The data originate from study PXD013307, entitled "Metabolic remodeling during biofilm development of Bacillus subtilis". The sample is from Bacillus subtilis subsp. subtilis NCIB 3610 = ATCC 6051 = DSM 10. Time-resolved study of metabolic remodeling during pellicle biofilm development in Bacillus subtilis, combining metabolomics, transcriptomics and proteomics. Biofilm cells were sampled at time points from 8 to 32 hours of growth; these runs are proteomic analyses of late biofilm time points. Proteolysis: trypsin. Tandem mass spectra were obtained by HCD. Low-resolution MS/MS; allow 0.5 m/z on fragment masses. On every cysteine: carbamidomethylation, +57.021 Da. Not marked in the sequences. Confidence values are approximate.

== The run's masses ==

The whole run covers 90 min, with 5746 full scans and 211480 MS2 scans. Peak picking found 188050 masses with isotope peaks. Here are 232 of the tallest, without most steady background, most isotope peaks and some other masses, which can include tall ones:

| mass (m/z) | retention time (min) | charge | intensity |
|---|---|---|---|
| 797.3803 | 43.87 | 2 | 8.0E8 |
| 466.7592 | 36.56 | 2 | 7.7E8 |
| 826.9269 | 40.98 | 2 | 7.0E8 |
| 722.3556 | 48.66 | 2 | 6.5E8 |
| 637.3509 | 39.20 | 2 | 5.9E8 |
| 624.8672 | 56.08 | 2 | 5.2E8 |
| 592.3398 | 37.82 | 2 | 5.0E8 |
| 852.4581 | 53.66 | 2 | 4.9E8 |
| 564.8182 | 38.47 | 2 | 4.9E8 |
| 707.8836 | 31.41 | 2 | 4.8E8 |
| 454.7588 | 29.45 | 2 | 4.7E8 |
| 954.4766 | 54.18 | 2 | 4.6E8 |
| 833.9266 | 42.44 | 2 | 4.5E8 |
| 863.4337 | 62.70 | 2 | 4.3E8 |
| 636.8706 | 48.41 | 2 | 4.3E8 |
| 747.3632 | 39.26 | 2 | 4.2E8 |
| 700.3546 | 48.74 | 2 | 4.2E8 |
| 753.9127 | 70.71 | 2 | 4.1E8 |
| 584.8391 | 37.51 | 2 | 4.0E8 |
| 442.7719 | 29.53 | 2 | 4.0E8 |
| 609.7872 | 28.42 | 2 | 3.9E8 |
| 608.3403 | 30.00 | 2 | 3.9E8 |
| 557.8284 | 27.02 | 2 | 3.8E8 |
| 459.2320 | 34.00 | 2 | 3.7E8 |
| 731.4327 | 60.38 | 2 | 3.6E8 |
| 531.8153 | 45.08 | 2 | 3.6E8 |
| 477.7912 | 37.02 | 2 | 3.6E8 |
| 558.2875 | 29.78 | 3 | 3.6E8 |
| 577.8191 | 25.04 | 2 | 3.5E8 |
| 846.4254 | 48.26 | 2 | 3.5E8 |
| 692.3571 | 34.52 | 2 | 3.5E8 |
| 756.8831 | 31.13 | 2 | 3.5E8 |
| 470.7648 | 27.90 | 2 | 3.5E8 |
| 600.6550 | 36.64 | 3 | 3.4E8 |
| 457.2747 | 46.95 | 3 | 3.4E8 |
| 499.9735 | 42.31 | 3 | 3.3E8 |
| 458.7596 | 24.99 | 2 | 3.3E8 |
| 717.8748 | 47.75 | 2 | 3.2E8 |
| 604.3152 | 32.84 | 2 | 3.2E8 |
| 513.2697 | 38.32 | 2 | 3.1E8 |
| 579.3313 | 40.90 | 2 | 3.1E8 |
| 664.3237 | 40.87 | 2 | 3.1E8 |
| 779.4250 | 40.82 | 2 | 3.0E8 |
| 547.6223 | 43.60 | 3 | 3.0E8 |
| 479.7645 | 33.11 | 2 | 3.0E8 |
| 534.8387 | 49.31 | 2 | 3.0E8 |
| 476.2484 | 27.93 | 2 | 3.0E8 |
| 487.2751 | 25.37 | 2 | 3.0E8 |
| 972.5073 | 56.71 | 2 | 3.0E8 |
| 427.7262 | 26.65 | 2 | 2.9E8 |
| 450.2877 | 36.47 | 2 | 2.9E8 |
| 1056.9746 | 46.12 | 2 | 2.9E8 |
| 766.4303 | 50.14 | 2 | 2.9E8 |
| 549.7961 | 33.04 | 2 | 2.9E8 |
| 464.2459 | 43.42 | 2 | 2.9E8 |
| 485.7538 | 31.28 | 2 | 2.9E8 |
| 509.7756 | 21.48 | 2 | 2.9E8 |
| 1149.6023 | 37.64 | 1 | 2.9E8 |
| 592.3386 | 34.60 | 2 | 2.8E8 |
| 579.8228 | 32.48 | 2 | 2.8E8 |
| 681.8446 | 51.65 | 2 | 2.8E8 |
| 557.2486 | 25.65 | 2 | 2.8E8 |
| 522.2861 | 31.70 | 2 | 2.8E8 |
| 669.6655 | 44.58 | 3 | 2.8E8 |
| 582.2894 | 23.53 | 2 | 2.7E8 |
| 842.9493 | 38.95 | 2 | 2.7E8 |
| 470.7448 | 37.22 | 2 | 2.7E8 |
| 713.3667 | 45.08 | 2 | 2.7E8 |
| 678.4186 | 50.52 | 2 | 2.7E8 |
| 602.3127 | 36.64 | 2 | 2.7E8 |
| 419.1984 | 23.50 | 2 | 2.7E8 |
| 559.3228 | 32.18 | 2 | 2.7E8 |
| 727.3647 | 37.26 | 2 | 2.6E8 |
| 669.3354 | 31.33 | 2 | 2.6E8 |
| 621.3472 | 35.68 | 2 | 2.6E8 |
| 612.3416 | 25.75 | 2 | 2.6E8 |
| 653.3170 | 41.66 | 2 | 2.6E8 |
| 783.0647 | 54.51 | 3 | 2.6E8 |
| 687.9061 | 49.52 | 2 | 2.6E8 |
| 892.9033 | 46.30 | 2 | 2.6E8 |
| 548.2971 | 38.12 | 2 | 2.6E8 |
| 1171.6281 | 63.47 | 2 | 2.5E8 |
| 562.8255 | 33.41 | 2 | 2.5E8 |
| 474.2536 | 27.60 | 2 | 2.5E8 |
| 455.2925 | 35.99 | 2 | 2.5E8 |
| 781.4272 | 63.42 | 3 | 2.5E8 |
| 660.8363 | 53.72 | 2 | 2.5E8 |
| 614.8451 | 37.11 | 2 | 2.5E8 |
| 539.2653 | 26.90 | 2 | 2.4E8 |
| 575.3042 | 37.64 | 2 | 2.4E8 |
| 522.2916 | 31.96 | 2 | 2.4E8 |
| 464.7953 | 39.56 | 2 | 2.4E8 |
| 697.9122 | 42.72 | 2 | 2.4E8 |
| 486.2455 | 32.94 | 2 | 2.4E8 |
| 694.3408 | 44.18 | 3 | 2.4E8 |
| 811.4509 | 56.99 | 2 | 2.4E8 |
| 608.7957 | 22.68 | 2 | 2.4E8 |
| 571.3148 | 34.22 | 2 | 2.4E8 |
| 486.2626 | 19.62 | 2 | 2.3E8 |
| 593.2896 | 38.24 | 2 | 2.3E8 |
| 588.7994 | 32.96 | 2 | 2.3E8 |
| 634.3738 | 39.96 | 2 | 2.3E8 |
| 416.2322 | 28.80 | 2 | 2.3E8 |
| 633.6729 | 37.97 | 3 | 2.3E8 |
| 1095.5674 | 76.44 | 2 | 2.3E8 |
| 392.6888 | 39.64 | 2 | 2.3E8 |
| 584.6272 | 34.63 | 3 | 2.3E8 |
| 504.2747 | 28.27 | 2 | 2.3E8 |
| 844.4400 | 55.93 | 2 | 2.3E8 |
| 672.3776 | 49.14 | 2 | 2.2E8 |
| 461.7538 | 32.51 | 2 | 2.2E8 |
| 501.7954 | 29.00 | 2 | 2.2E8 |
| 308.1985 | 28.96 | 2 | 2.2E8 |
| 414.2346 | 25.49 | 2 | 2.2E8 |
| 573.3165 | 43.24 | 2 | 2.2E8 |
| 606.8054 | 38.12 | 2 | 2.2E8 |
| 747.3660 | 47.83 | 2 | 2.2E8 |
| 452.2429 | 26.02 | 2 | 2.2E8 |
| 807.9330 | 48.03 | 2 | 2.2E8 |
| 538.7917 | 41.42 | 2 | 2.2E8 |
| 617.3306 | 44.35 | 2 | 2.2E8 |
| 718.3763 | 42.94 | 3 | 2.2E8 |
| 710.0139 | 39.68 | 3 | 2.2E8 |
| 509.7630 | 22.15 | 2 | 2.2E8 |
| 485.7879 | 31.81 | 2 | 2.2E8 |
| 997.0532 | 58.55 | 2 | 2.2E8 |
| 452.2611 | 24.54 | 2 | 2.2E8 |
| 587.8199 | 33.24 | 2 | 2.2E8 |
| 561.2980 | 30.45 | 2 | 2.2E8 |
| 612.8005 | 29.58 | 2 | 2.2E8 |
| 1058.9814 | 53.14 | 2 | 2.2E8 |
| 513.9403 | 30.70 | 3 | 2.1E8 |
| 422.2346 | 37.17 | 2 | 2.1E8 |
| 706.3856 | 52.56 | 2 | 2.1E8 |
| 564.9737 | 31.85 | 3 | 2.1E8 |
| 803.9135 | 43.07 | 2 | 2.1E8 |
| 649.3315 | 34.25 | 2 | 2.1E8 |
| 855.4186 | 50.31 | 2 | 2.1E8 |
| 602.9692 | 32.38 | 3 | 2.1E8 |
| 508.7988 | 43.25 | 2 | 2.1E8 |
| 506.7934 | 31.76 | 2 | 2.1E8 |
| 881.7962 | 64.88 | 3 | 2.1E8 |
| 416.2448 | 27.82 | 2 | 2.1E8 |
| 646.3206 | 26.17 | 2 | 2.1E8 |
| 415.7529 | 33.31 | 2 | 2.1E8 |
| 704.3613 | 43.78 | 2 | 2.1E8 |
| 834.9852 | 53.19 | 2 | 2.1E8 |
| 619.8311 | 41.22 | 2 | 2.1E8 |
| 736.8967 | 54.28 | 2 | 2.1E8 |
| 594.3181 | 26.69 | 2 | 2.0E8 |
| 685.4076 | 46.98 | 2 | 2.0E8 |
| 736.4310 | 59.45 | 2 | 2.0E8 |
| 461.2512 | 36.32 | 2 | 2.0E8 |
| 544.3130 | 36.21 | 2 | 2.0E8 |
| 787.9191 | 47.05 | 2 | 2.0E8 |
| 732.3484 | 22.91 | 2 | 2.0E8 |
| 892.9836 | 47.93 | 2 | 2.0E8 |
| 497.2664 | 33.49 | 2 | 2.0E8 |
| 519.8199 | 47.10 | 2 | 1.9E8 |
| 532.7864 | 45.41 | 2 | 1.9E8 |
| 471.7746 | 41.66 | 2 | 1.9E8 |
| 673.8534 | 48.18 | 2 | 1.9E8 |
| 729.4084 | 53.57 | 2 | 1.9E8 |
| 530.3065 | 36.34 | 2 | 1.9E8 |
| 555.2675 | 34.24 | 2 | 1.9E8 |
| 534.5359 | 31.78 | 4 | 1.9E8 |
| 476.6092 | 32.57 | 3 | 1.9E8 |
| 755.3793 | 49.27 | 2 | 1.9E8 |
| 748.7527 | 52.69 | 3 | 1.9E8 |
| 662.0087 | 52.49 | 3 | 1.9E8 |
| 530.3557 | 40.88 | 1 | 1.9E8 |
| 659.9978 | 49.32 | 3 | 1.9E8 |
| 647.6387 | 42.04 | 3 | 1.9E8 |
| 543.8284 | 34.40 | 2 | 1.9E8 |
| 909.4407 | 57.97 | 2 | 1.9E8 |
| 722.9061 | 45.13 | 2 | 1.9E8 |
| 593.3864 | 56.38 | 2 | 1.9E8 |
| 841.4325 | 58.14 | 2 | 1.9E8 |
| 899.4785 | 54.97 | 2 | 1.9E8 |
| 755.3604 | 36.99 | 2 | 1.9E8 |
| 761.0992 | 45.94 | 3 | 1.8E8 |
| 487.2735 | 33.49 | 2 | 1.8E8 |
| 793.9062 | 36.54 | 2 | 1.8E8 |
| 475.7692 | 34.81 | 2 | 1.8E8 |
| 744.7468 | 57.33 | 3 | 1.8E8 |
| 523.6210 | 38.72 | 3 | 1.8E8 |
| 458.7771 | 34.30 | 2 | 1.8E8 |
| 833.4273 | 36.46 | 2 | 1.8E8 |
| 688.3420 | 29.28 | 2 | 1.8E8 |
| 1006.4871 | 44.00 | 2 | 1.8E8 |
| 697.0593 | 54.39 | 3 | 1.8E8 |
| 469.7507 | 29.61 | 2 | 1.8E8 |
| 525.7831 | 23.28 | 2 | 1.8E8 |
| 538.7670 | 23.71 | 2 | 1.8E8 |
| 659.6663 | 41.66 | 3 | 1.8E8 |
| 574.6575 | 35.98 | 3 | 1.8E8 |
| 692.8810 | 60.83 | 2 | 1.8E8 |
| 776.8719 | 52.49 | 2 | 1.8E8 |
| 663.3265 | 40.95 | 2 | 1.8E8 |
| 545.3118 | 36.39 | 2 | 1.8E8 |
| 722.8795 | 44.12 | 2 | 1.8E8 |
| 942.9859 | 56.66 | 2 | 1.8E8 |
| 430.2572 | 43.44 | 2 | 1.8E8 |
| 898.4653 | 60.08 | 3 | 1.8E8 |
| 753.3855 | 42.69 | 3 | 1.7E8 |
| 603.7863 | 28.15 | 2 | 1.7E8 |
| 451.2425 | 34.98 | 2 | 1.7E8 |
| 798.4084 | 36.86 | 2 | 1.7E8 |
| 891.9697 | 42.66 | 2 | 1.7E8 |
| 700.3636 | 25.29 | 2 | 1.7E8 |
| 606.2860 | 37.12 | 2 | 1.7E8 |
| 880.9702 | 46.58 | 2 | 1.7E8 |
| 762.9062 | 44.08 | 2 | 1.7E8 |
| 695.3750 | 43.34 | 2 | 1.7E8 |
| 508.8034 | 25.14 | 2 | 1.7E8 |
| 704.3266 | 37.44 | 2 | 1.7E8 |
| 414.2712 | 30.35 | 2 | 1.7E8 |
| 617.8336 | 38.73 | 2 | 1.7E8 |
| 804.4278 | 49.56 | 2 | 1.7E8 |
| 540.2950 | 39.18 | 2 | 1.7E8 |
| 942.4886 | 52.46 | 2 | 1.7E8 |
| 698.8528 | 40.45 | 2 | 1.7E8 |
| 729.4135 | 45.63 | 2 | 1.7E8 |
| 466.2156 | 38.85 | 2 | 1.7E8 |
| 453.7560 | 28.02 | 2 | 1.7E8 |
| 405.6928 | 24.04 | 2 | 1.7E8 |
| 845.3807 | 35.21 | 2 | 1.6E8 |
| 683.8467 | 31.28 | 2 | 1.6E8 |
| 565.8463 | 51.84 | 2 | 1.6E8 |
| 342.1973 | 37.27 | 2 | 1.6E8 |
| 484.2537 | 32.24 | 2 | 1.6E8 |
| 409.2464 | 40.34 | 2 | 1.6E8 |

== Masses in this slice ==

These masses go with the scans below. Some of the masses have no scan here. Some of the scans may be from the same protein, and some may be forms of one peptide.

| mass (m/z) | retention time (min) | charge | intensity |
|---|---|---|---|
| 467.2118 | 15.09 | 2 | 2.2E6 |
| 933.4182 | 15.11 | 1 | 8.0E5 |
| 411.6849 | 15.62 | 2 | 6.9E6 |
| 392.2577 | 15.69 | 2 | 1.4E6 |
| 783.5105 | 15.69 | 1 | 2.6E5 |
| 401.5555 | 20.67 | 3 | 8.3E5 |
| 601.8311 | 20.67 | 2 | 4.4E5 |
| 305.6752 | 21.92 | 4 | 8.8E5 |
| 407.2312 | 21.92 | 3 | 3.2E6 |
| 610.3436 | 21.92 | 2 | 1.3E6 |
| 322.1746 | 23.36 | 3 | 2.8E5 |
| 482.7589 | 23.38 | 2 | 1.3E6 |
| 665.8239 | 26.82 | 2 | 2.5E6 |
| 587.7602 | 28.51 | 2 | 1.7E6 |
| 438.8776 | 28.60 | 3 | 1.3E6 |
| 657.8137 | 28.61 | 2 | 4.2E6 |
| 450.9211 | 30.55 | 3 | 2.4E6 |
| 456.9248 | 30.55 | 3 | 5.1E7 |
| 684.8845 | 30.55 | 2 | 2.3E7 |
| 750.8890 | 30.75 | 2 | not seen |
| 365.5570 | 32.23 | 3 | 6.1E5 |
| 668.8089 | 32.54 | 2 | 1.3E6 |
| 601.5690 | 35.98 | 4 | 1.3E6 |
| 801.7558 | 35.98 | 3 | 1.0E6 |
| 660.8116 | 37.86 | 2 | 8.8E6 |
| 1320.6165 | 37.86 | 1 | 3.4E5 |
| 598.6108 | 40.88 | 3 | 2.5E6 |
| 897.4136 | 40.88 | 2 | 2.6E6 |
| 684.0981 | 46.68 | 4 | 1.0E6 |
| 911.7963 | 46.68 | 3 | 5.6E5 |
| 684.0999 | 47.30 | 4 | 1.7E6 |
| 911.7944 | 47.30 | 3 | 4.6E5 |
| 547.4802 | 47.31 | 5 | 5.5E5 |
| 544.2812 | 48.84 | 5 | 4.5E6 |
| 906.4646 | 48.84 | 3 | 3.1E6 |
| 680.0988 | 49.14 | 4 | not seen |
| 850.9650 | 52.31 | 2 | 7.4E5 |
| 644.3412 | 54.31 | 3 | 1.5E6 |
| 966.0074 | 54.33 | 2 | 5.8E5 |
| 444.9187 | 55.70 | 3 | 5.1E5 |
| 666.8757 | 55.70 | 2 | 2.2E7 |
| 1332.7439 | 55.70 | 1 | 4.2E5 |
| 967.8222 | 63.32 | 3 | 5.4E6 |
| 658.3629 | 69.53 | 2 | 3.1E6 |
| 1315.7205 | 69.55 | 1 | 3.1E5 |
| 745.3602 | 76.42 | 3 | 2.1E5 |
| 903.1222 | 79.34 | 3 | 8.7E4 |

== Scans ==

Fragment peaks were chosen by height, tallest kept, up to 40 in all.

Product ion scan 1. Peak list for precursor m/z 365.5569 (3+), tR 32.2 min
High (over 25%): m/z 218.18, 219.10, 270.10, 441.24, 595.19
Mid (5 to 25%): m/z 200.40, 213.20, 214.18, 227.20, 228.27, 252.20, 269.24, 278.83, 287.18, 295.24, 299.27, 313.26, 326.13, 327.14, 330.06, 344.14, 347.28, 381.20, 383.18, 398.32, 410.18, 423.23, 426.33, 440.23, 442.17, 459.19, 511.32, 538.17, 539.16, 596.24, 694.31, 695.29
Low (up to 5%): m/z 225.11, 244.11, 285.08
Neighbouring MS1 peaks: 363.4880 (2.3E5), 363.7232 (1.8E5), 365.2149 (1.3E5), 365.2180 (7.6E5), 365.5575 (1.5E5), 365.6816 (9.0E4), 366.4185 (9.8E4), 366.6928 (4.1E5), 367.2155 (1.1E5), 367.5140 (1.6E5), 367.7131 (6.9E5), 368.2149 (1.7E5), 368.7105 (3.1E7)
Fragment assignments: y5 at 459.19; y6^2 at 278.83; b4 at 383.18; y3-18 at 287.18; y4-18 at 344.14; y5-18 at 441.24; b3-18 at 252.20; b3 or b6^2 at 270.10; y5-18 13C at 442.17
Rank 1: GVLLVGPPGTGK - good, 90%
From: ATP-dependent zinc metalloprotease FtsH (ftsH, P37476)

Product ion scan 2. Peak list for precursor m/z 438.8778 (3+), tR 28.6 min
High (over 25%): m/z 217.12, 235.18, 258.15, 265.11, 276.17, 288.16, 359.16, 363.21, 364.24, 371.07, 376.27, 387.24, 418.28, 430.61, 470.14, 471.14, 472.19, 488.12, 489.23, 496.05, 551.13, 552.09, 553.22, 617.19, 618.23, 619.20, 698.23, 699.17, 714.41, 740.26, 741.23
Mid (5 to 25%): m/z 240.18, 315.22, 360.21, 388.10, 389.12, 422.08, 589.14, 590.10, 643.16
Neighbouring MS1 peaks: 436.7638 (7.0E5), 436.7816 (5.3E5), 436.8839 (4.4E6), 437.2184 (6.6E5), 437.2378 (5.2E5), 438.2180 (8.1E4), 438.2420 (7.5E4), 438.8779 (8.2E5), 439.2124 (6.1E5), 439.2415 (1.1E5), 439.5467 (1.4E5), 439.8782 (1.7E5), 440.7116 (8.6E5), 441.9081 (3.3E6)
Fragment assignments: y2 at 276.17; y3 at 363.21; y5 at 551.13; y6 at 698.23; b2 at 288.16; b3 at 387.24; a3 at 359.16
Rank 1: RMVTEFGMSEK - firm, 99%
From: ATP-dependent zinc metalloprotease FtsH (ftsH, P37476)

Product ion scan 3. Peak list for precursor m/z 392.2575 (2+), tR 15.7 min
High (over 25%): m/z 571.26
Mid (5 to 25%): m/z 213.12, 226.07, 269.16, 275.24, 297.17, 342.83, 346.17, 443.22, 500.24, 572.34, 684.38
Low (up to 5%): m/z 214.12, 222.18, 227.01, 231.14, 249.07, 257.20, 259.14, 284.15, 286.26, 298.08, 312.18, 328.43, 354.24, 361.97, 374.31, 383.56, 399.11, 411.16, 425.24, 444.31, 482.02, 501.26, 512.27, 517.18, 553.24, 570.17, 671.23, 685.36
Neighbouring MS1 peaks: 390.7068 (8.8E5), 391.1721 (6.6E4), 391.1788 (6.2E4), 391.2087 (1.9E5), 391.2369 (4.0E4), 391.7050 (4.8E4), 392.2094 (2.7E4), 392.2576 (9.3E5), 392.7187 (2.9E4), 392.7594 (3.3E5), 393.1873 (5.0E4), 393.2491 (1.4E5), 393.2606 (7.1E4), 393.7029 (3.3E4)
Fragment assignments: y2 at 275.24; y3 at 346.17; y4 at 443.22; y5 at 500.24; y6 at 571.26; y6^2 at 286.26; y7 at 684.38; y7^2 at 342.83; b2 at 213.12; b3 at 284.15; y4-18 at 425.24; y6-18 at 553.24; y4 13C at 444.31; y5 13C at 501.26; y6 13C at 572.34; y7 13C at 685.36
Rank 1: VIAGPAKK - firm, 99%
From: ATP-dependent zinc metalloprotease FtsH (ftsH, P37476)

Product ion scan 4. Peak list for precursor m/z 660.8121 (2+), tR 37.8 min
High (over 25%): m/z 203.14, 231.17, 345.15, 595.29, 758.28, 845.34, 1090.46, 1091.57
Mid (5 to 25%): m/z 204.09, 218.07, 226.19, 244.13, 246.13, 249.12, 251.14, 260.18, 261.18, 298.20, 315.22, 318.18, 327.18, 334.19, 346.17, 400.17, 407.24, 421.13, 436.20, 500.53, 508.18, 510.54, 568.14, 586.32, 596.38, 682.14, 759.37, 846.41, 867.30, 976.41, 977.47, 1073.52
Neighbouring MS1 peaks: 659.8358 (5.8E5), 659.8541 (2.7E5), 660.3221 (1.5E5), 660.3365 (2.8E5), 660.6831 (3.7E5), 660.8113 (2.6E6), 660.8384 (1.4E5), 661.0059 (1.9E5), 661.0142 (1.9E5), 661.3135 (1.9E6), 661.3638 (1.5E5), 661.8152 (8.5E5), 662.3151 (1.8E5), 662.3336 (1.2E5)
Fragment assignments: y2 at 260.18; y3 at 407.24; y4 at 508.18; y5 at 595.29; y5^2 at 298.20; y6 at 758.28; y7 at 845.34; y8 at 976.41; y9 at 1090.46; b2 at 231.17; b3 at 345.15; y9-17 at 1073.52; b3-18 at 327.18; a2 at 203.14; y5 13C at 596.38; y6 13C at 759.37; y7 13C at 846.41; y8 13C at 977.47; y9 13C at 1091.57
Rank 1: TENMSYSTFIK - firm, 99%
From: ATP-dependent zinc metalloprotease FtsH (ftsH, P37476)

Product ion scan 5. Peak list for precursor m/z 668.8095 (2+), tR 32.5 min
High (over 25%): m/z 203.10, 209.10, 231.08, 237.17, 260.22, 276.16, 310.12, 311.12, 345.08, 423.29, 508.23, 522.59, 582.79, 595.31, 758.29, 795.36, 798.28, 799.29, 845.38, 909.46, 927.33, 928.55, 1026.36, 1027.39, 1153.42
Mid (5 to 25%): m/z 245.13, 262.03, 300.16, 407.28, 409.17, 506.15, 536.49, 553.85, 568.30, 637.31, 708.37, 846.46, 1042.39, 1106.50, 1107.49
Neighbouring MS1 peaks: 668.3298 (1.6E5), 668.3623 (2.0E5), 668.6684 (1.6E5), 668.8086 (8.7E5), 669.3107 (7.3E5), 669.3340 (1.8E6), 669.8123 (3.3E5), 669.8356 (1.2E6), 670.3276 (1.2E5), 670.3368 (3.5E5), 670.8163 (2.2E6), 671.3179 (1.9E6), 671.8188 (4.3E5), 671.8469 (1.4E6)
Against scan 4, the neutral mass is about 15.99 Da heavier. The peaks in common include that scan's b2, b3, y2, y3, y4, y5, y6 and y7. Moved by the same mass: scan 4's y9 to 1106.50.
Fragment assignments: y2 at 260.22; y3 at 407.28; y4 at 508.23; y5 at 595.31; y6 at 758.29; y7 at 845.38; y7^2 at 423.29; y9 at 1106.50; y9^2 at 553.85; b2 at 231.08; b3 at 345.08; a2 at 203.10; y7 13C at 846.46; y9 13C at 1107.49
Rank 1: TENM[Oxidation]SYSTFIK - firm, 99%
From: ATP-dependent zinc metalloprotease FtsH (ftsH, P37476)

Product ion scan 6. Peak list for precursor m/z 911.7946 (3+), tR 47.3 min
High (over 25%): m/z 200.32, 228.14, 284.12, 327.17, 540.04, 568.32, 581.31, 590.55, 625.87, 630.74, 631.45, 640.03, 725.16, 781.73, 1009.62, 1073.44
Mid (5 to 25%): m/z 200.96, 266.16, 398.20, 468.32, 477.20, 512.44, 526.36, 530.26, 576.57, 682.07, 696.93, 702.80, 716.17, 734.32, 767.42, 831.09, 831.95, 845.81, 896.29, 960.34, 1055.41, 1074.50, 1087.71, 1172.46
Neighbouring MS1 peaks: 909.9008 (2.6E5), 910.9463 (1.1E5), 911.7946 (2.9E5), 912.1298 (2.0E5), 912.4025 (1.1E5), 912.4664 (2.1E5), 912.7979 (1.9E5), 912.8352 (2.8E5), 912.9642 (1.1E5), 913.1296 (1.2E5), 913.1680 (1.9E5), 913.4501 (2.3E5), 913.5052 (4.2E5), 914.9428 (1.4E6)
Fragment assignments: y2 at 284.12; y4 at 530.26; y8 at 960.34; y9 at 1073.44; y10 at 1172.46; b2 at 228.14; b3 at 327.17; b4 at 398.20; b10^2 at 540.04; b11^2 at 590.55; b12^2 at 640.03; b15^2 at 781.73; b16^2 at 831.09; y2-18 at 266.16; y9-18 at 1055.41; y6 or b14-18^2 at 716.17; b14^2 or y20^3 at 725.16; b19^2 or y19-18^2 at 1009.62; y9 13C at 1074.50
Rank 1: NIVAYHEGGHTVIGLVLDEADM[Oxidation]VHK - firm, 99%
From: ATP-dependent zinc metalloprotease FtsH (ftsH, P37476)

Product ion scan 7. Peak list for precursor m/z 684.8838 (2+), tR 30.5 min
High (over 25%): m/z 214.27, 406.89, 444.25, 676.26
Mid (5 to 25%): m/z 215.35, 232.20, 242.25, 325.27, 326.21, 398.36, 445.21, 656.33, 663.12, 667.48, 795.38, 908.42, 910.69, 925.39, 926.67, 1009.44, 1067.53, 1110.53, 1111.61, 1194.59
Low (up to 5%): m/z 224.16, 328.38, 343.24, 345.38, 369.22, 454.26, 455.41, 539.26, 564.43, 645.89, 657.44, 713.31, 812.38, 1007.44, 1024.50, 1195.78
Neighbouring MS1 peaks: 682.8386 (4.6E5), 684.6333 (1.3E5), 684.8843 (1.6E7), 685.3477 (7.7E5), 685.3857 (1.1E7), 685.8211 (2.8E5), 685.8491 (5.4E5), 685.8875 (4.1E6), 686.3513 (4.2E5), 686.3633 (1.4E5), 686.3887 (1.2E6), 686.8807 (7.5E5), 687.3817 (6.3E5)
Fragment assignments: y2 at 232.20; y3 at 345.38; y4 at 444.25; y6 at 656.33; y7 at 812.38; y7^2 at 406.89; y10^2 at 564.43; b2 at 242.25; b3 at 343.24; b6 at 713.31; b8 at 925.39; b9 at 1024.50; b11 at 1194.59; y7-17 at 795.38; y9-17 at 1009.44; y10-17 at 1110.53; b2-18 at 224.16; b3-18 at 325.27; b3-17 at 326.21; b5-18 at 539.26; b8-17 at 908.42; b9-17 at 1007.44; a2 at 214.27; precursor-18^2 at 676.26; y4 13C at 445.21; y6 13C at 657.44; y10-17 13C at 1111.61; b11 13C at 1195.78
Rank 1: QITVDRPDVIGR - firm, 99%
From: ATP-dependent zinc metalloprotease FtsH (ftsH, P37476)

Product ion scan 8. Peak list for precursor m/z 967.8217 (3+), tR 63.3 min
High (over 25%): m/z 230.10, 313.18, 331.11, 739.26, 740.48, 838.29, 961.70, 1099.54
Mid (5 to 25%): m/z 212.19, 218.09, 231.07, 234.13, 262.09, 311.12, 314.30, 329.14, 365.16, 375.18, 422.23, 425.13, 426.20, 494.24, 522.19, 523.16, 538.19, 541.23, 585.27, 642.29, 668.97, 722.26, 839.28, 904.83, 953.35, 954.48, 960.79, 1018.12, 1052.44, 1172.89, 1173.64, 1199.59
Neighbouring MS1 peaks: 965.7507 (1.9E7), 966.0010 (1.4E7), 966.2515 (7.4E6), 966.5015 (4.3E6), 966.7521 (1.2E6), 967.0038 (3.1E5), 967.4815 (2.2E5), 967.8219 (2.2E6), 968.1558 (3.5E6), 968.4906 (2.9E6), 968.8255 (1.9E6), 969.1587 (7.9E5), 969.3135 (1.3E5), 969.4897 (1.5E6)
Fragment assignments: y2 at 218.09; y3 at 365.16; y4 at 422.23; y5 at 585.27; y6 at 642.29; y7 at 739.26; y8 at 838.29; y9 at 953.35; y10 at 1052.44; y11 at 1199.59; y12^2 at 668.97; y16^2 at 904.83; y17^2 at 960.79; y19^2 at 1099.54; y20^2 at 1172.89; b2 at 230.10; b3 at 331.11; y7-17 at 722.26; b3-18 at 313.18; b5-17 at 541.23; precursor-18^3 at 961.70; y8 13C at 839.28; y9 13C at 954.48
Rank 1: TQTLNFYIINDELHFVDVPGYGFAK - firm, 99%
From: Probable GTP-binding protein EngB (engB, P38424)

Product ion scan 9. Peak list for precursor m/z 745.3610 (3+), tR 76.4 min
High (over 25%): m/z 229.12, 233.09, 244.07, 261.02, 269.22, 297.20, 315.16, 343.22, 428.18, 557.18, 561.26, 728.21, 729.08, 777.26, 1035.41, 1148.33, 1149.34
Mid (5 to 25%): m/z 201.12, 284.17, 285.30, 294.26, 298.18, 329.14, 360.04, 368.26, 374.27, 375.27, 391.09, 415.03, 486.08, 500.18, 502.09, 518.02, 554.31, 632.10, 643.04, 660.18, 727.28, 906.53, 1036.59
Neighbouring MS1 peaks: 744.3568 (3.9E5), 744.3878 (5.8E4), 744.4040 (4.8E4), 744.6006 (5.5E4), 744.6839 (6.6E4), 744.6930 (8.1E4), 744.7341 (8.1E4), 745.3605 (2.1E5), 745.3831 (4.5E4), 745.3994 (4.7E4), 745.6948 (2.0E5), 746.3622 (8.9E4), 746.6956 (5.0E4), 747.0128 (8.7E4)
Fragment assignments: no ion series assigned
Rank 1: no peptide assigned

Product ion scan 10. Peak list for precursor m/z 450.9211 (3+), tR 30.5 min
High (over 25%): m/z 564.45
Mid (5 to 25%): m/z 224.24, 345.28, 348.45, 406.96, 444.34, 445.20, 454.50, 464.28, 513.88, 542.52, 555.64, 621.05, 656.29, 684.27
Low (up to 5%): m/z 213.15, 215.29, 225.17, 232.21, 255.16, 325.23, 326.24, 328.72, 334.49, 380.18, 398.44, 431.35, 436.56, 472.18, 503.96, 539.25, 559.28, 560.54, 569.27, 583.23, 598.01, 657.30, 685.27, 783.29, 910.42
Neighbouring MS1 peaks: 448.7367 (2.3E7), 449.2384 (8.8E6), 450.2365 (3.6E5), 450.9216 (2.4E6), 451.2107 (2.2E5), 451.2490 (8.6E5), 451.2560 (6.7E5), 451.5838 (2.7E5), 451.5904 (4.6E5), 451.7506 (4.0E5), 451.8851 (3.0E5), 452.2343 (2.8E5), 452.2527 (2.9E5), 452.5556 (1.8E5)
Fragment assignments: no ion series assigned
Rank 1: no peptide assigned

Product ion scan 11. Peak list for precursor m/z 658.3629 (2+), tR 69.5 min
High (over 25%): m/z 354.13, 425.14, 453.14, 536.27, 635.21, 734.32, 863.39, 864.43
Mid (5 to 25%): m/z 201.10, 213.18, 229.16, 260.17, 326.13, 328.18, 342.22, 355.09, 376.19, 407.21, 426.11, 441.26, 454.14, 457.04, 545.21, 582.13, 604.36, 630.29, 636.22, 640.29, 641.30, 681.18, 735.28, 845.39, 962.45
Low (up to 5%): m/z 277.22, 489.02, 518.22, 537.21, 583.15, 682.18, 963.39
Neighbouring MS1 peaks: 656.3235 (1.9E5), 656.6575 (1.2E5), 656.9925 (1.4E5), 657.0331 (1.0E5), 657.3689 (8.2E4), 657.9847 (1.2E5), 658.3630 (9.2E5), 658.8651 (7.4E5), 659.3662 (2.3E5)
Fragment assignments: y2 at 260.17; y3 at 407.21; y4 at 536.27; y5 at 635.21; y6 at 734.32; y7 at 863.39; y8 at 962.45; b3 at 354.13; b4 at 453.14; b5 at 582.13; b6 at 681.18; y4-18 at 518.22; y7-18 at 845.39; a3 at 326.13; a4 at 425.14; b3 13C at 355.09; b4 13C at 454.14; y4 13C at 537.21; b5 13C at 583.15; y5 13C at 636.22; y6 13C at 735.28; y7 13C at 864.43; y8 13C at 963.39
Rank 1: [Gln->pyro-Glu]-QELVEVVEFLK - firm, 99%
From: ATP-dependent zinc metalloprotease FtsH (ftsH, P37476)

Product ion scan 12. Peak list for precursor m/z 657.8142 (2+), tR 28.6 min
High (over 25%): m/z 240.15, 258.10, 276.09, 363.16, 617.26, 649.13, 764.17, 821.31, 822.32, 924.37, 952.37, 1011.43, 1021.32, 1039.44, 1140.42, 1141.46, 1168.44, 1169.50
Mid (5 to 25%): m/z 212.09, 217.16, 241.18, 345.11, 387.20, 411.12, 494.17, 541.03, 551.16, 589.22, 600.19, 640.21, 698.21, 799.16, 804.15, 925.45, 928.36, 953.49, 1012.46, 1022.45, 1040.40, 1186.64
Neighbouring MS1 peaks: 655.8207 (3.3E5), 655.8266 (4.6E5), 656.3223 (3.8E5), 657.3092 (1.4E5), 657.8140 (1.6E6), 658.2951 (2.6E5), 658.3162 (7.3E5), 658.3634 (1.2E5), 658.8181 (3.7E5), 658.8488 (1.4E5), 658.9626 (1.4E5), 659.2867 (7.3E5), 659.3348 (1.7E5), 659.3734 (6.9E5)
Same neutral mass as scan 2, in a different charge state and at about the same time. Shared peaks include that scan's b3, y2, y3, y5 and y6.
Fragment assignments: y2 at 276.09; y3 at 363.16; y4 at 494.17; y5 at 551.16; y6 at 698.21; y8 at 928.36; b3 at 387.20; b5 at 617.26; b6 at 764.17; b7 at 821.31; b7^2 at 411.12; b8 at 952.37; b9 at 1039.44; b10 at 1168.44; y2-18 at 258.10; y3-18 at 345.11; b5-17 at 600.19; b9-18 at 1021.32; a5 at 589.22; precursor-18^2 at 649.13; b7 13C at 822.32; b8 13C at 953.49; b9-18 13C at 1022.45; b9 13C at 1040.40; b10 13C at 1169.50
Rank 1: RMVTEFGMSEK - firm, 99%
From: ATP-dependent zinc metalloprotease FtsH (ftsH, P37476)

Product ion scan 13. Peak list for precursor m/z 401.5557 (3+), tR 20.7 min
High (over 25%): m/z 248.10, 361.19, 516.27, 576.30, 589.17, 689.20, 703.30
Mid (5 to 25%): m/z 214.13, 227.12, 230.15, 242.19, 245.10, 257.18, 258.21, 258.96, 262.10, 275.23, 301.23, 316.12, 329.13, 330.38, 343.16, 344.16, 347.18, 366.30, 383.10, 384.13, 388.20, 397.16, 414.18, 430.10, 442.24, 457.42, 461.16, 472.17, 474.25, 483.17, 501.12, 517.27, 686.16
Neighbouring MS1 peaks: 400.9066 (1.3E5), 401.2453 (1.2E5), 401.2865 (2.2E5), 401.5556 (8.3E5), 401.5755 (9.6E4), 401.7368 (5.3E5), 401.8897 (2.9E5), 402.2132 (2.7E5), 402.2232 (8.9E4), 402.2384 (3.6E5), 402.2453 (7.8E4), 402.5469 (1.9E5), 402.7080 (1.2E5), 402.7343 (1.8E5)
Fragment assignments: y2 at 275.23; y3 at 388.20; y4^2 at 230.15; y5 at 516.27; b4 at 430.10; b5 at 501.12; y2-18 at 257.18; y4-17 at 442.24; b5-18 at 483.17; b5-18^2 at 242.19; y5 13C at 517.27
Rank 1: GKDEAWGAIKK - firm, 99%
From: Probable GTP-binding protein EngB (engB, P38424)

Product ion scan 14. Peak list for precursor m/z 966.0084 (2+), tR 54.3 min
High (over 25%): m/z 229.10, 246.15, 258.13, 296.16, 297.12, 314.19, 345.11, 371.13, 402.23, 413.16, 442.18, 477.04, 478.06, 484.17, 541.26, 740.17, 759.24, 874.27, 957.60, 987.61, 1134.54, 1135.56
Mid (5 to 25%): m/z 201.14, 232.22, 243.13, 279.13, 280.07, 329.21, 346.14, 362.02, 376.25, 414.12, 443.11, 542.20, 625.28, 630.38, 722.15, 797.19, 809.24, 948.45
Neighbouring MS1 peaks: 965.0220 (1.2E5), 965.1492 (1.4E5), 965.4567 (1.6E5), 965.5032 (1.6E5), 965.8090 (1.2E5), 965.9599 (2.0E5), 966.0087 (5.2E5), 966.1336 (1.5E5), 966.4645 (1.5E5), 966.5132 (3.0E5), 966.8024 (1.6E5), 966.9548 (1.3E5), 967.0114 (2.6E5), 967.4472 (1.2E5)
Fragment assignments: y2 at 232.22; y4 at 402.23; y6 at 630.38; y7 at 759.24; y8 at 874.27; y9 at 987.61; y10 at 1134.54; b2 at 243.13; b3 at 314.19; b3-18 at 296.16; y10 13C at 1135.56
Rank 1: KNAPCLIFIDEIDAVGR - firm, 99%
From: ATP-dependent zinc metalloprotease FtsH (ftsH, P37476)

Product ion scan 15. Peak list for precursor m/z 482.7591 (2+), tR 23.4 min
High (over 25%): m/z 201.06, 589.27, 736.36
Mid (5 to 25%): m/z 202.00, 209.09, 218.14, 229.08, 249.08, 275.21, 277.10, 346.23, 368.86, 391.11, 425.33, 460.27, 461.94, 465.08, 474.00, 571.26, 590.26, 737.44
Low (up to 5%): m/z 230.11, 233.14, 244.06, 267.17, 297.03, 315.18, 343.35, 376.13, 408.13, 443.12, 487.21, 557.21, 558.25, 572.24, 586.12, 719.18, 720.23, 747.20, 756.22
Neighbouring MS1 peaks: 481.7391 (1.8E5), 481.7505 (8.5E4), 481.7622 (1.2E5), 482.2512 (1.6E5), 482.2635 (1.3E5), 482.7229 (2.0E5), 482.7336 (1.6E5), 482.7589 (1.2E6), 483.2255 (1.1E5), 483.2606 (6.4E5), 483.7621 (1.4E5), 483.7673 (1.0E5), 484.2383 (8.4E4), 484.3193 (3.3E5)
Fragment assignments: y2 at 275.21; y3 at 346.23; y4 at 460.27; y5 at 589.27; y6 at 736.36; y6^2 at 368.86; y7^2 at 425.33; b2 at 229.08; b3 at 376.13; y5-18 at 571.26; b4-18 at 487.21; a2 at 201.06; precursor-18^2 at 474.00; y5 13C at 590.26; y6 13C at 737.44
Rank 1: DLFENAKK - firm, 99%
From: ATP-dependent zinc metalloprotease FtsH (ftsH, P37476)

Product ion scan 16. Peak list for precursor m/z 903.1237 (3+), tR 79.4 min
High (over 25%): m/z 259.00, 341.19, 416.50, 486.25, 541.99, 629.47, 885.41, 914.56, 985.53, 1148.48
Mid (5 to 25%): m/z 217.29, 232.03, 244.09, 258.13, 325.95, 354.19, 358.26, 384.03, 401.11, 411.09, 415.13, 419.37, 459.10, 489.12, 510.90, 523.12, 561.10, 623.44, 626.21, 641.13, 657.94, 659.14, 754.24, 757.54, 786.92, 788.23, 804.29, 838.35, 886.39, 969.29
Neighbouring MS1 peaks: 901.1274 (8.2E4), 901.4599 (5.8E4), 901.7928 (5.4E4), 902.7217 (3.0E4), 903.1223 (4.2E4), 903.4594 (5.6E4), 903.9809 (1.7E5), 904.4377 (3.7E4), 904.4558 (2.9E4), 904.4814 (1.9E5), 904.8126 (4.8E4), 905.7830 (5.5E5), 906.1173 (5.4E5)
Fragment assignments: no ion series assigned
Rank 1: no peptide assigned

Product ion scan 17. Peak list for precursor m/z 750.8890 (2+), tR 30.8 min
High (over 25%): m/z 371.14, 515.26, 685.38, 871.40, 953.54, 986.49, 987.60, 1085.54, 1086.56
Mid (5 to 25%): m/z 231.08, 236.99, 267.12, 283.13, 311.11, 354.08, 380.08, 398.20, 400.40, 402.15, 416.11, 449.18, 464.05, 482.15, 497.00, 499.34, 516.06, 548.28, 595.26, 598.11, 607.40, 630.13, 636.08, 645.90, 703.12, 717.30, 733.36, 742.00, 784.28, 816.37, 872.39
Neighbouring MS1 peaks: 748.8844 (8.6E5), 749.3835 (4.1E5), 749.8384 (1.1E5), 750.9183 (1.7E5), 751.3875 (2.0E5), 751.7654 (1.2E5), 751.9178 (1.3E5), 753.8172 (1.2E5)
Fragment assignments: y3 at 371.14; y4 at 499.34; y6 at 685.38; y7 at 784.28; y8 at 871.40; y9 at 986.49; y10 at 1085.54; y11^2 at 607.40; y12^2 at 636.08; b2 at 231.08; b4 at 416.11; b5 at 515.26; b6 at 630.13; b7 at 717.30; b8 at 816.37; y3-17 at 354.08; y4-17 at 482.15; b4-18 at 398.20; precursor-18^2 at 742.00; b5 13C at 516.06; y8 13C at 872.39; y9 13C at 987.60; y10 13C at 1086.56
Rank 1: DDGKVDSVSVQPVR - firm, 99%
From: ATP-dependent zinc metalloprotease FtsH (ftsH, P37476)

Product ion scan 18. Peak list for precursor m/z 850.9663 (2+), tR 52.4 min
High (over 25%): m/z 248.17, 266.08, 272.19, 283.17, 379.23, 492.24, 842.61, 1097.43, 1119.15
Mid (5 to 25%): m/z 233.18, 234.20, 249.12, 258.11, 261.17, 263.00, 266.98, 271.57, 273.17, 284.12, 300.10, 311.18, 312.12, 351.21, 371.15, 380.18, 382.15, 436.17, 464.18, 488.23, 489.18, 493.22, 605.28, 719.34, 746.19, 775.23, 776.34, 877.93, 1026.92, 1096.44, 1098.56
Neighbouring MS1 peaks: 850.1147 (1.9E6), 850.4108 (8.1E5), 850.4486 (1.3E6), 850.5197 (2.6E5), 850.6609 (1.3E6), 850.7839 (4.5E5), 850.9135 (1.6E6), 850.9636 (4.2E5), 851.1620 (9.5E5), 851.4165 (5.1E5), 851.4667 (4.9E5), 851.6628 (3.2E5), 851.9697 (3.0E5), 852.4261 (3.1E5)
Fragment assignments: y2 at 272.19; y6 at 775.23; b2 at 258.11; b3 at 371.15
Rank 1: QELVEVVEFLKDPR - good, 90%
From: ATP-dependent zinc metalloprotease FtsH (ftsH, P37476)

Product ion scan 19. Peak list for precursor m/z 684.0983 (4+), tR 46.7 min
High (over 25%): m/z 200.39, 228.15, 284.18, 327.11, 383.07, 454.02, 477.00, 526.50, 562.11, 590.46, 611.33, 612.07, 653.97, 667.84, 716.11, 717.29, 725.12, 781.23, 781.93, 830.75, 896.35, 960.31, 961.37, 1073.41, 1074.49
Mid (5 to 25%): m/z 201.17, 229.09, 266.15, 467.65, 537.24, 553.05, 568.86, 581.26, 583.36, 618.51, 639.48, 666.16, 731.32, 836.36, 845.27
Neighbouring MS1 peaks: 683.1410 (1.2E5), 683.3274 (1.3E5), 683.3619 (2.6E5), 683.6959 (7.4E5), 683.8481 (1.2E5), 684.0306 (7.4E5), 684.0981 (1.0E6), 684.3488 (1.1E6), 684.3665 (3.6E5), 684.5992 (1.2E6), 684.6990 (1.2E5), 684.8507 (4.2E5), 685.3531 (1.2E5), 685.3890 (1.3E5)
Same neutral mass as scan 6, in a different charge state. Recurring here: scan 6's b2, b3, b11^2, b15^2, b16^2, y2, y8 and y9.
Fragment assignments: y2 at 284.18; y3 at 383.07; y6 at 716.11; y7 at 845.27; y8 at 960.31; y9 at 1073.41; y9^2 at 537.24; y23^3 at 836.36; b2 at 228.15; b3 at 327.11; b11^2 at 590.46; b15^2 at 781.23; b16^2 at 830.75; b14^2 or y20^3 at 725.12; y8 13C at 961.37; y9 13C at 1074.49
Rank 1: NIVAYHEGGHTVIGLVLDEADM[Oxidation]VHK - firm, 99%
From: ATP-dependent zinc metalloprotease FtsH (ftsH, P37476)

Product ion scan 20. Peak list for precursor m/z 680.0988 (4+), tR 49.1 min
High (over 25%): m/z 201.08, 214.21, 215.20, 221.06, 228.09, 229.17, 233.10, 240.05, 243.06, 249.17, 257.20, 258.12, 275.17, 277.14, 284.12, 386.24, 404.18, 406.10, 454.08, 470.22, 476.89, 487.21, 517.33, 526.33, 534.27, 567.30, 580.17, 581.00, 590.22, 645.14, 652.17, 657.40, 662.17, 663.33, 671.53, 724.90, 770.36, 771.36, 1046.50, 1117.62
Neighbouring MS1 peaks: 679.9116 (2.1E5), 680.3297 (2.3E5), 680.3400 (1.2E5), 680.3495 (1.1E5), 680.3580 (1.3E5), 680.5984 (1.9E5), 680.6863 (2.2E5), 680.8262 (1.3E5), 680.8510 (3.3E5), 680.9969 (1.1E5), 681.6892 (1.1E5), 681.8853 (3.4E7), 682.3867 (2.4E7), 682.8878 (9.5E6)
Fragment assignments: y2 at 284.12; y14^2 at 770.36; b2 at 228.09; b14^2 at 724.90
Rank 1: NIVAYHEGGHTVIGLVLDEADMVHK - good, 90%
From: ATP-dependent zinc metalloprotease FtsH (ftsH, P37476)

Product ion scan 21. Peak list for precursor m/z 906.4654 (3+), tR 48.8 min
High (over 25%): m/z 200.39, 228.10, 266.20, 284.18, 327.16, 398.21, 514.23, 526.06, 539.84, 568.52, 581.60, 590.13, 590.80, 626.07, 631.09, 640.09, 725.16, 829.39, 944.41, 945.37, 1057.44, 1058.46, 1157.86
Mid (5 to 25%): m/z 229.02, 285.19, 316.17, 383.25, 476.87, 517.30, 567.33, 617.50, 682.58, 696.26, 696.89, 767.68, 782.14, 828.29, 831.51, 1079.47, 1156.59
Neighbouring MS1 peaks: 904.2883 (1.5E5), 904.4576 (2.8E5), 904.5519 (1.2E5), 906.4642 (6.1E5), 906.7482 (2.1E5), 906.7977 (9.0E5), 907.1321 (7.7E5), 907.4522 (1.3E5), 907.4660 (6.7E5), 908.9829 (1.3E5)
The same neutral mass as scan 20, at another charge and at about the same time. Recurring here: that scan's b2, b14^2 and y2.
Fragment assignments: y2 at 284.18; y3 at 383.25; y4 at 514.23; y7 at 829.39; y8 at 944.41; y9 at 1057.44; y10 at 1156.59; y20^2 at 1079.47; b2 at 228.10; b3 at 327.16; b4 at 398.21; b10^2 at 539.84; b11^2 at 590.13; b12^2 at 640.09; b13^2 at 696.26; b14^2 at 725.16; y2-18 at 266.20; y18^3 or b12-18^2 at 631.09; y8 13C at 945.37; y9 13C at 1058.46
Rank 1: NIVAYHEGGHTVIGLVLDEADMVHK - firm, 99%
From: ATP-dependent zinc metalloprotease FtsH (ftsH, P37476)

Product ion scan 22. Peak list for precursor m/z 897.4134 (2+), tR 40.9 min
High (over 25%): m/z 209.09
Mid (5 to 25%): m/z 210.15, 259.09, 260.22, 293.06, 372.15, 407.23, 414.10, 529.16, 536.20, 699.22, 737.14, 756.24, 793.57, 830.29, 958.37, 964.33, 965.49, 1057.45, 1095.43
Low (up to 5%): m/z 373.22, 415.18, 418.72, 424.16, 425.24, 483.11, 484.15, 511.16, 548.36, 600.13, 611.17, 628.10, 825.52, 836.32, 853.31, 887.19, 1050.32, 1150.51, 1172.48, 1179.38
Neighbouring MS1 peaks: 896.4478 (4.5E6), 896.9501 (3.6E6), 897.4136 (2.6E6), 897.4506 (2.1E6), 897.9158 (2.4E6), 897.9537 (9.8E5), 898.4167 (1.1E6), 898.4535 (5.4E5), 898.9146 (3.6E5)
Fragment assignments: y2 at 260.22; y3 at 407.23; y4 at 536.20; y5 at 699.22; y6 at 830.29; y7 at 958.37; y8 at 1057.45; y8^2 at 529.16; y9 at 1172.48; b2 at 209.09; b7 at 737.14; b8 at 836.32; b9 at 964.33; b10 at 1095.43; b9 13C at 965.49
Rank 1: HAPSNDDVQMYEFLK - firm, 99%
From: Probable GTP-binding protein EngB (engB, P38424)

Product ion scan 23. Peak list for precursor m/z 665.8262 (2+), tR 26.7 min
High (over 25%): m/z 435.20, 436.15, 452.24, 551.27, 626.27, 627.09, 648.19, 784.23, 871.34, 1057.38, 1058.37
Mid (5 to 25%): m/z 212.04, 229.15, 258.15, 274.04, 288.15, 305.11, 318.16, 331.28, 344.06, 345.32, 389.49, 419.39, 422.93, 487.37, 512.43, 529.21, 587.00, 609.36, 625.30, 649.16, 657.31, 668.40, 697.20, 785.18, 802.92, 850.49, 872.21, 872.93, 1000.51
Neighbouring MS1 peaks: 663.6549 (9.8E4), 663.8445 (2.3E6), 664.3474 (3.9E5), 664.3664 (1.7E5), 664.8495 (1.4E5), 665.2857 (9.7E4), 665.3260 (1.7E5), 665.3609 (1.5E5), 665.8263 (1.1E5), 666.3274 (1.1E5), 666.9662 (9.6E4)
Fragment assignments: y2 at 288.15; y5 at 529.21; y6 at 626.27; y7 at 697.20; y8 at 784.23; y9 at 871.34; y10 at 1000.51; y11 at 1057.38; b3 at 274.04; b4 at 331.28; y6 13C at 627.09; y8 13C at 785.18; y9 13C at 872.21
Rank 1: AAMGESSAPSGPLR - firm, 99%
From: HTH-type transcriptional regulator GltR (gltR, P94501)

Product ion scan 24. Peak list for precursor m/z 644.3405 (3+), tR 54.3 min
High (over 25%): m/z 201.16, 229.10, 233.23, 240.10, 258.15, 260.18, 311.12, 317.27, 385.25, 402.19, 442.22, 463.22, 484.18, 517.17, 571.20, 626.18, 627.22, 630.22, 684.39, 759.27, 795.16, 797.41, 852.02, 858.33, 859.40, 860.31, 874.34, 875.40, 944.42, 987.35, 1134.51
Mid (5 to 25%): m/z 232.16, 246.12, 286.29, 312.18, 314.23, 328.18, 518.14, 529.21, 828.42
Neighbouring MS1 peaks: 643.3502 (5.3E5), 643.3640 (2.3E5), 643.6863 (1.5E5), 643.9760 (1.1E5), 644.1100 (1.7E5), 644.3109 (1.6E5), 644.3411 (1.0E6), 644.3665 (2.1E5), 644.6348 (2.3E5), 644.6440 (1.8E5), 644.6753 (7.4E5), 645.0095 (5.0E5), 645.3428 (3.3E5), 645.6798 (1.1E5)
Same neutral mass as scan 14, at another charge and at about the same time. Shared peaks include scan 14's y2, y4, y6, y7, y8, y9 and y10.
Fragment assignments: y2 at 232.16; y4 at 402.19; y5 at 517.17; y6 at 630.22; y7 at 759.27; y8 at 874.34; y9 at 987.35; y10 at 1134.51; b5 at 571.20; b5^2 at 286.29; b6 at 684.39; b7 at 797.41; b8 at 944.42; b9^2 at 529.21; y5 13C at 518.14; y8 13C at 875.40
Rank 1: KNAPCLIFIDEIDAVGR - firm, 99%
From: ATP-dependent zinc metalloprotease FtsH (ftsH, P37476)

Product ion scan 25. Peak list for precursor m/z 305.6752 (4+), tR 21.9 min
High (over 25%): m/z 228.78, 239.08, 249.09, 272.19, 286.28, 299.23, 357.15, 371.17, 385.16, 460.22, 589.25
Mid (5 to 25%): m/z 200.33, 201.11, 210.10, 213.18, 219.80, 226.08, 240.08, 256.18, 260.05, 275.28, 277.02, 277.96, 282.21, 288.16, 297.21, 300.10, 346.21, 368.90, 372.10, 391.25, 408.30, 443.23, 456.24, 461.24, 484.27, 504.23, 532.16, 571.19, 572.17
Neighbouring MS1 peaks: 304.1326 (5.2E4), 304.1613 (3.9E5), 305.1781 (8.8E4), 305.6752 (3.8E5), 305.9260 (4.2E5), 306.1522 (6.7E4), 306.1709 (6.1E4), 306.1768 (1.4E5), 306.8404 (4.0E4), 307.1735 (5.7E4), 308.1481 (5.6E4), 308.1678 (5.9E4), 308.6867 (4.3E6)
Relative to scan 15, the neutral mass is about 255.17 Da heavier. Shared peaks include scan 15's y2, y3, y4, y5 and y6^2. Shifted by that mass: that scan's b2 to 484.27 (b4 here).
Fragment assignments: y2 at 275.28; y3 at 346.21; y4 at 460.22; y5 at 589.25; y6^2 at 368.90; b2 at 256.18; b3 at 371.17; b4 at 484.27; y4-17 at 443.23; b2-17 at 239.08; a4 at 456.24; b3 13C at 372.10; y4 13C at 461.24
Rank 1: VRDLFENAKK - firm, 99%
From: ATP-dependent zinc metalloprotease FtsH (ftsH, P37476)

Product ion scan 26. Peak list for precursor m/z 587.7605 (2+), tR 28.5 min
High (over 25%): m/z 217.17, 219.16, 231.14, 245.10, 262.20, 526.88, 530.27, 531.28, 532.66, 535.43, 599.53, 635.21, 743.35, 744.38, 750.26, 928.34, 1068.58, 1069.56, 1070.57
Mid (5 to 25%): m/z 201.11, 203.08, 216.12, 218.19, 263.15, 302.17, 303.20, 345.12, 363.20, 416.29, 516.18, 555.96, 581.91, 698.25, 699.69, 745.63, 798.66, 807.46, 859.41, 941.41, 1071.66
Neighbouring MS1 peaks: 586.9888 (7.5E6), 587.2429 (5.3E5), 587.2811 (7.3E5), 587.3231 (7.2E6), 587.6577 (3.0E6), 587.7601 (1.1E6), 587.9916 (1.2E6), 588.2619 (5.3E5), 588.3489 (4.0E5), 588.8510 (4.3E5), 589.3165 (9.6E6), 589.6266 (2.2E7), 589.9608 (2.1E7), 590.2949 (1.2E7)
Relative to scan 12, this peptide measures about 140.11 Da lighter. The peaks in common include that scan's y3, y6 and y8.
Fragment assignments: y3 at 363.20; y6 at 698.25; y8 at 928.34; y3-18 at 345.12; a2 at 219.16
Rank 1: M[Oxidation]VTEFGMSEK - good, 85%; else none of these - speculative, 15%
From: ATP-dependent zinc metalloprotease FtsH (ftsH, P37476)

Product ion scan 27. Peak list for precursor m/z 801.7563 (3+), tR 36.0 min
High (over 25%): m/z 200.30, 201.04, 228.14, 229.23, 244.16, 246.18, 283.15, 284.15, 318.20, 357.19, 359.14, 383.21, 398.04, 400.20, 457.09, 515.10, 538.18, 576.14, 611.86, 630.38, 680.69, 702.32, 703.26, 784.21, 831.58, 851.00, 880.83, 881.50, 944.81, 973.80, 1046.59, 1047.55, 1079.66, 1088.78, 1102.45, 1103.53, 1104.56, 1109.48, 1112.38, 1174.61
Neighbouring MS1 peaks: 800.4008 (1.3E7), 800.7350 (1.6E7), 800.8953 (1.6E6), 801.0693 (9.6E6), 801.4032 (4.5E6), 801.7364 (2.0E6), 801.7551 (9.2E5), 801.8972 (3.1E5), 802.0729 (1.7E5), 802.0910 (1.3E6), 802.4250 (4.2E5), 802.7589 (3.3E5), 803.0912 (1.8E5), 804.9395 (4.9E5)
Fragment assignments: y2 at 246.18; y4 at 538.18; y9 at 1046.59; y10 at 1174.61; y12^2 at 680.69; y15^2 at 831.58; y16^2 at 880.83; y17^3 at 630.38; y18^2 at 973.80; y20^2 at 1088.78; b2 at 228.14; b5 at 515.10; b20^2 at 1079.66; y3-18 at 357.19; b11-18 at 1112.38; a2 at 200.30; y9 13C at 1047.55
Rank 1: NLDDGKVDSVSVQPVRGVYEVK - firm, 99%
From: ATP-dependent zinc metalloprotease FtsH (ftsH, P37476)

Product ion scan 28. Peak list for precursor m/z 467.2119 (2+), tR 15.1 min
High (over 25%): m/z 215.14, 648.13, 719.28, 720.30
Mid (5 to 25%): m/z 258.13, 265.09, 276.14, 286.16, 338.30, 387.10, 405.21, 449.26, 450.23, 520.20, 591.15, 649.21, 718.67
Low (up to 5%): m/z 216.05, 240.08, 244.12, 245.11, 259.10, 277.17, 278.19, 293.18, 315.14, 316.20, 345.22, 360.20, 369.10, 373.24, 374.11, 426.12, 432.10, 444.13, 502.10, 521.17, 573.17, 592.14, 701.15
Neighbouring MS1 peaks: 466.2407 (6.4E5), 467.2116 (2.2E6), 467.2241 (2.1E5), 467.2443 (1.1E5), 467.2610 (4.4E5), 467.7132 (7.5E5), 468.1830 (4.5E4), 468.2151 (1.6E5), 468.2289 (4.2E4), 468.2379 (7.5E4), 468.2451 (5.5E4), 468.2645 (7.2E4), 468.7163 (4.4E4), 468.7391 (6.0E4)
Fragment assignments: y2 at 276.14; y3 at 405.21; y4 at 520.20; y5 at 591.15; y6 at 648.13; y7 at 719.28; y7^2 at 360.20; b2 at 215.14; b3 at 286.16; y3-18 at 387.10; y4-18 at 502.10; y5-18 at 573.17; a4 at 315.14; y4 13C at 521.17; y5 13C at 592.14; y6 13C at 649.21; y7 13C at 720.30
Rank 1: DVAGADEEK - firm, 99%
From: ATP-dependent zinc metalloprotease FtsH (ftsH, P37476)

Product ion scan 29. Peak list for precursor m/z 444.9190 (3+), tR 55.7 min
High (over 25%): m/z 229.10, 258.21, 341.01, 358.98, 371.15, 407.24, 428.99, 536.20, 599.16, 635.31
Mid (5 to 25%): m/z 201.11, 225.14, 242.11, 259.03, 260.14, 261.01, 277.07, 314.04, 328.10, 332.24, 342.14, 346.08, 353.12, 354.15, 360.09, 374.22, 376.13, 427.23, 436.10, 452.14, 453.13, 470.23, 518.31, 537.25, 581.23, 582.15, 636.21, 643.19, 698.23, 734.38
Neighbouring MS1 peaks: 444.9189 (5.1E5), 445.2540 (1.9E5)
Relative to scan 11, the neutral mass is about 17.02 Da heavier. Shared peaks include that scan's y2, y3, y4, y5 and y6. Moved by the same mass: that scan's b3 to 371.15, b4 to 470.23, b5 to 599.16, b6 to 698.23.
Fragment assignments: y2 at 260.14; y3 at 407.24; y4 at 536.20; y5 at 635.31; y6 at 734.38; b2 at 258.21; b3 at 371.15; b4 at 470.23; b5 at 599.16; b6 at 698.23; y2-18 at 242.11; b3-18 at 353.12; b3-17 at 354.15; b5-18 at 581.23; y5 13C at 636.21
Rank 1: QELVEVVEFLK - firm, 99%
From: ATP-dependent zinc metalloprotease FtsH (ftsH, P37476)

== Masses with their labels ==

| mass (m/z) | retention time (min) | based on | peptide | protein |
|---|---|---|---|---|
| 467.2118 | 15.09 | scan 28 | DVAGADEEK | ftsH |
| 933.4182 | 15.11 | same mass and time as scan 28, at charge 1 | DVAGADEEK | ftsH |
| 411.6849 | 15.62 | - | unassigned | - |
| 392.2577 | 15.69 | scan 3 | VIAGPAKK | ftsH |
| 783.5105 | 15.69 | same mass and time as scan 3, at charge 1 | VIAGPAKK | ftsH |
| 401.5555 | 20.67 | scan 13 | GKDEAWGAIKK | engB |
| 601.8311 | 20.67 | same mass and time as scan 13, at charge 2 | GKDEAWGAIKK | engB |
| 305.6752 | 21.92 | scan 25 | VRDLFENAKK | ftsH |
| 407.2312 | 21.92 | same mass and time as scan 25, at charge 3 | VRDLFENAKK | ftsH |
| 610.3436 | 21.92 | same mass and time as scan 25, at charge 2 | VRDLFENAKK | ftsH |
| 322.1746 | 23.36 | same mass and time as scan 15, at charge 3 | DLFENAKK | ftsH |
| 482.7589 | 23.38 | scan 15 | DLFENAKK | ftsH |
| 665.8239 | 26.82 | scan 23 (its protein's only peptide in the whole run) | AAMGESSAPSGPLR | gltR (rests on one peptide) |
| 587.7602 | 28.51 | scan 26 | M[Oxidation]VTEFGMSEK | ftsH |
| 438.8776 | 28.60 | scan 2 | RMVTEFGMSEK | ftsH |
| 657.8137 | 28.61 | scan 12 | RMVTEFGMSEK | ftsH |
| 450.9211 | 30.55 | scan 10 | unassigned | - |
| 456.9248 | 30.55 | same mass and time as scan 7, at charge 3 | QITVDRPDVIGR | ftsH |
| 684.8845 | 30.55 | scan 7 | QITVDRPDVIGR | ftsH |
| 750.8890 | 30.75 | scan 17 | DDGKVDSVSVQPVR | ftsH |
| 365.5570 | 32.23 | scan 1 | GVLLVGPPGTGK | ftsH |
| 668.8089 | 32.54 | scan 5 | TENM[Oxidation]SYSTFIK | ftsH |
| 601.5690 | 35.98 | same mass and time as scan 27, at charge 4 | NLDDGKVDSVSVQPVRGVYEVK | ftsH |
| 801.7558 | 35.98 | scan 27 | NLDDGKVDSVSVQPVRGVYEVK | ftsH |
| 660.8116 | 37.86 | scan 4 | TENMSYSTFIK | ftsH |
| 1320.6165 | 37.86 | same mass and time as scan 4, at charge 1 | TENMSYSTFIK | ftsH |
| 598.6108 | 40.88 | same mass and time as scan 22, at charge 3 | HAPSNDDVQMYEFLK | engB |
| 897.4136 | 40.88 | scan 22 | HAPSNDDVQMYEFLK | engB |
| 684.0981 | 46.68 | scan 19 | NIVAYHEGGHTVIGLVLDEADM[Oxidation]VHK | ftsH |
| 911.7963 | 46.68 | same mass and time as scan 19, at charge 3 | NIVAYHEGGHTVIGLVLDEADM[Oxidation]VHK | ftsH |
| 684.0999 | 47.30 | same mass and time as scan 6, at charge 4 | NIVAYHEGGHTVIGLVLDEADM[Oxidation]VHK | ftsH |
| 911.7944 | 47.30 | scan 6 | NIVAYHEGGHTVIGLVLDEADM[Oxidation]VHK | ftsH |
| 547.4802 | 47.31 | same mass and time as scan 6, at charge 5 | NIVAYHEGGHTVIGLVLDEADM[Oxidation]VHK | ftsH |
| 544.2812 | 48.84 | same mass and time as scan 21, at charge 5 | NIVAYHEGGHTVIGLVLDEADMVHK | ftsH |
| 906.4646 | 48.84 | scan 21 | NIVAYHEGGHTVIGLVLDEADMVHK | ftsH |
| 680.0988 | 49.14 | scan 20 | NIVAYHEGGHTVIGLVLDEADMVHK | ftsH |
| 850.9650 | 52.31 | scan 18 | QELVEVVEFLKDPR | ftsH |
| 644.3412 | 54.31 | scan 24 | KNAPCLIFIDEIDAVGR | ftsH |
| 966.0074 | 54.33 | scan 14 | KNAPCLIFIDEIDAVGR | ftsH |
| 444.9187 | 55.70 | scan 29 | QELVEVVEFLK | ftsH |
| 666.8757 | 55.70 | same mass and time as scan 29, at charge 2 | QELVEVVEFLK | ftsH |
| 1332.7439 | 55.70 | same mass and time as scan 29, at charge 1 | QELVEVVEFLK | ftsH |
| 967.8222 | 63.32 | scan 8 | TQTLNFYIINDELHFVDVPGYGFAK | engB |
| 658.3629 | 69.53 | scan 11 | [Gln->pyro-Glu]-QELVEVVEFLK | ftsH |
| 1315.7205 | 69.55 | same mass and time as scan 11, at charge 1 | [Gln->pyro-Glu]-QELVEVVEFLK | ftsH |
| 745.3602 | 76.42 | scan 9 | unassigned | - |
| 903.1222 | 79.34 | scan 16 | unassigned | - |

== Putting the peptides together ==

- Scans 1, 2, 3, 4, 5, 6, 7, 11, 12, 14, 15, 17, 18, 19, 20, 21, 24, 25, 26, 27, 28 and 29: 15 peptides of ATP-dependent zinc metalloprotease FtsH (ftsH, P37476). These scans cover residues 32-64, 162-184, 196-207, 242-267, 325-336, 401-408, 418-442 and 509-519 of its 637 residues.
- Scans 8, 13 and 22: 3 peptides of Probable GTP-binding protein EngB (engB, P38424). These scans cover residues 59-83, 117-131 and 181-191 of its 195 residues.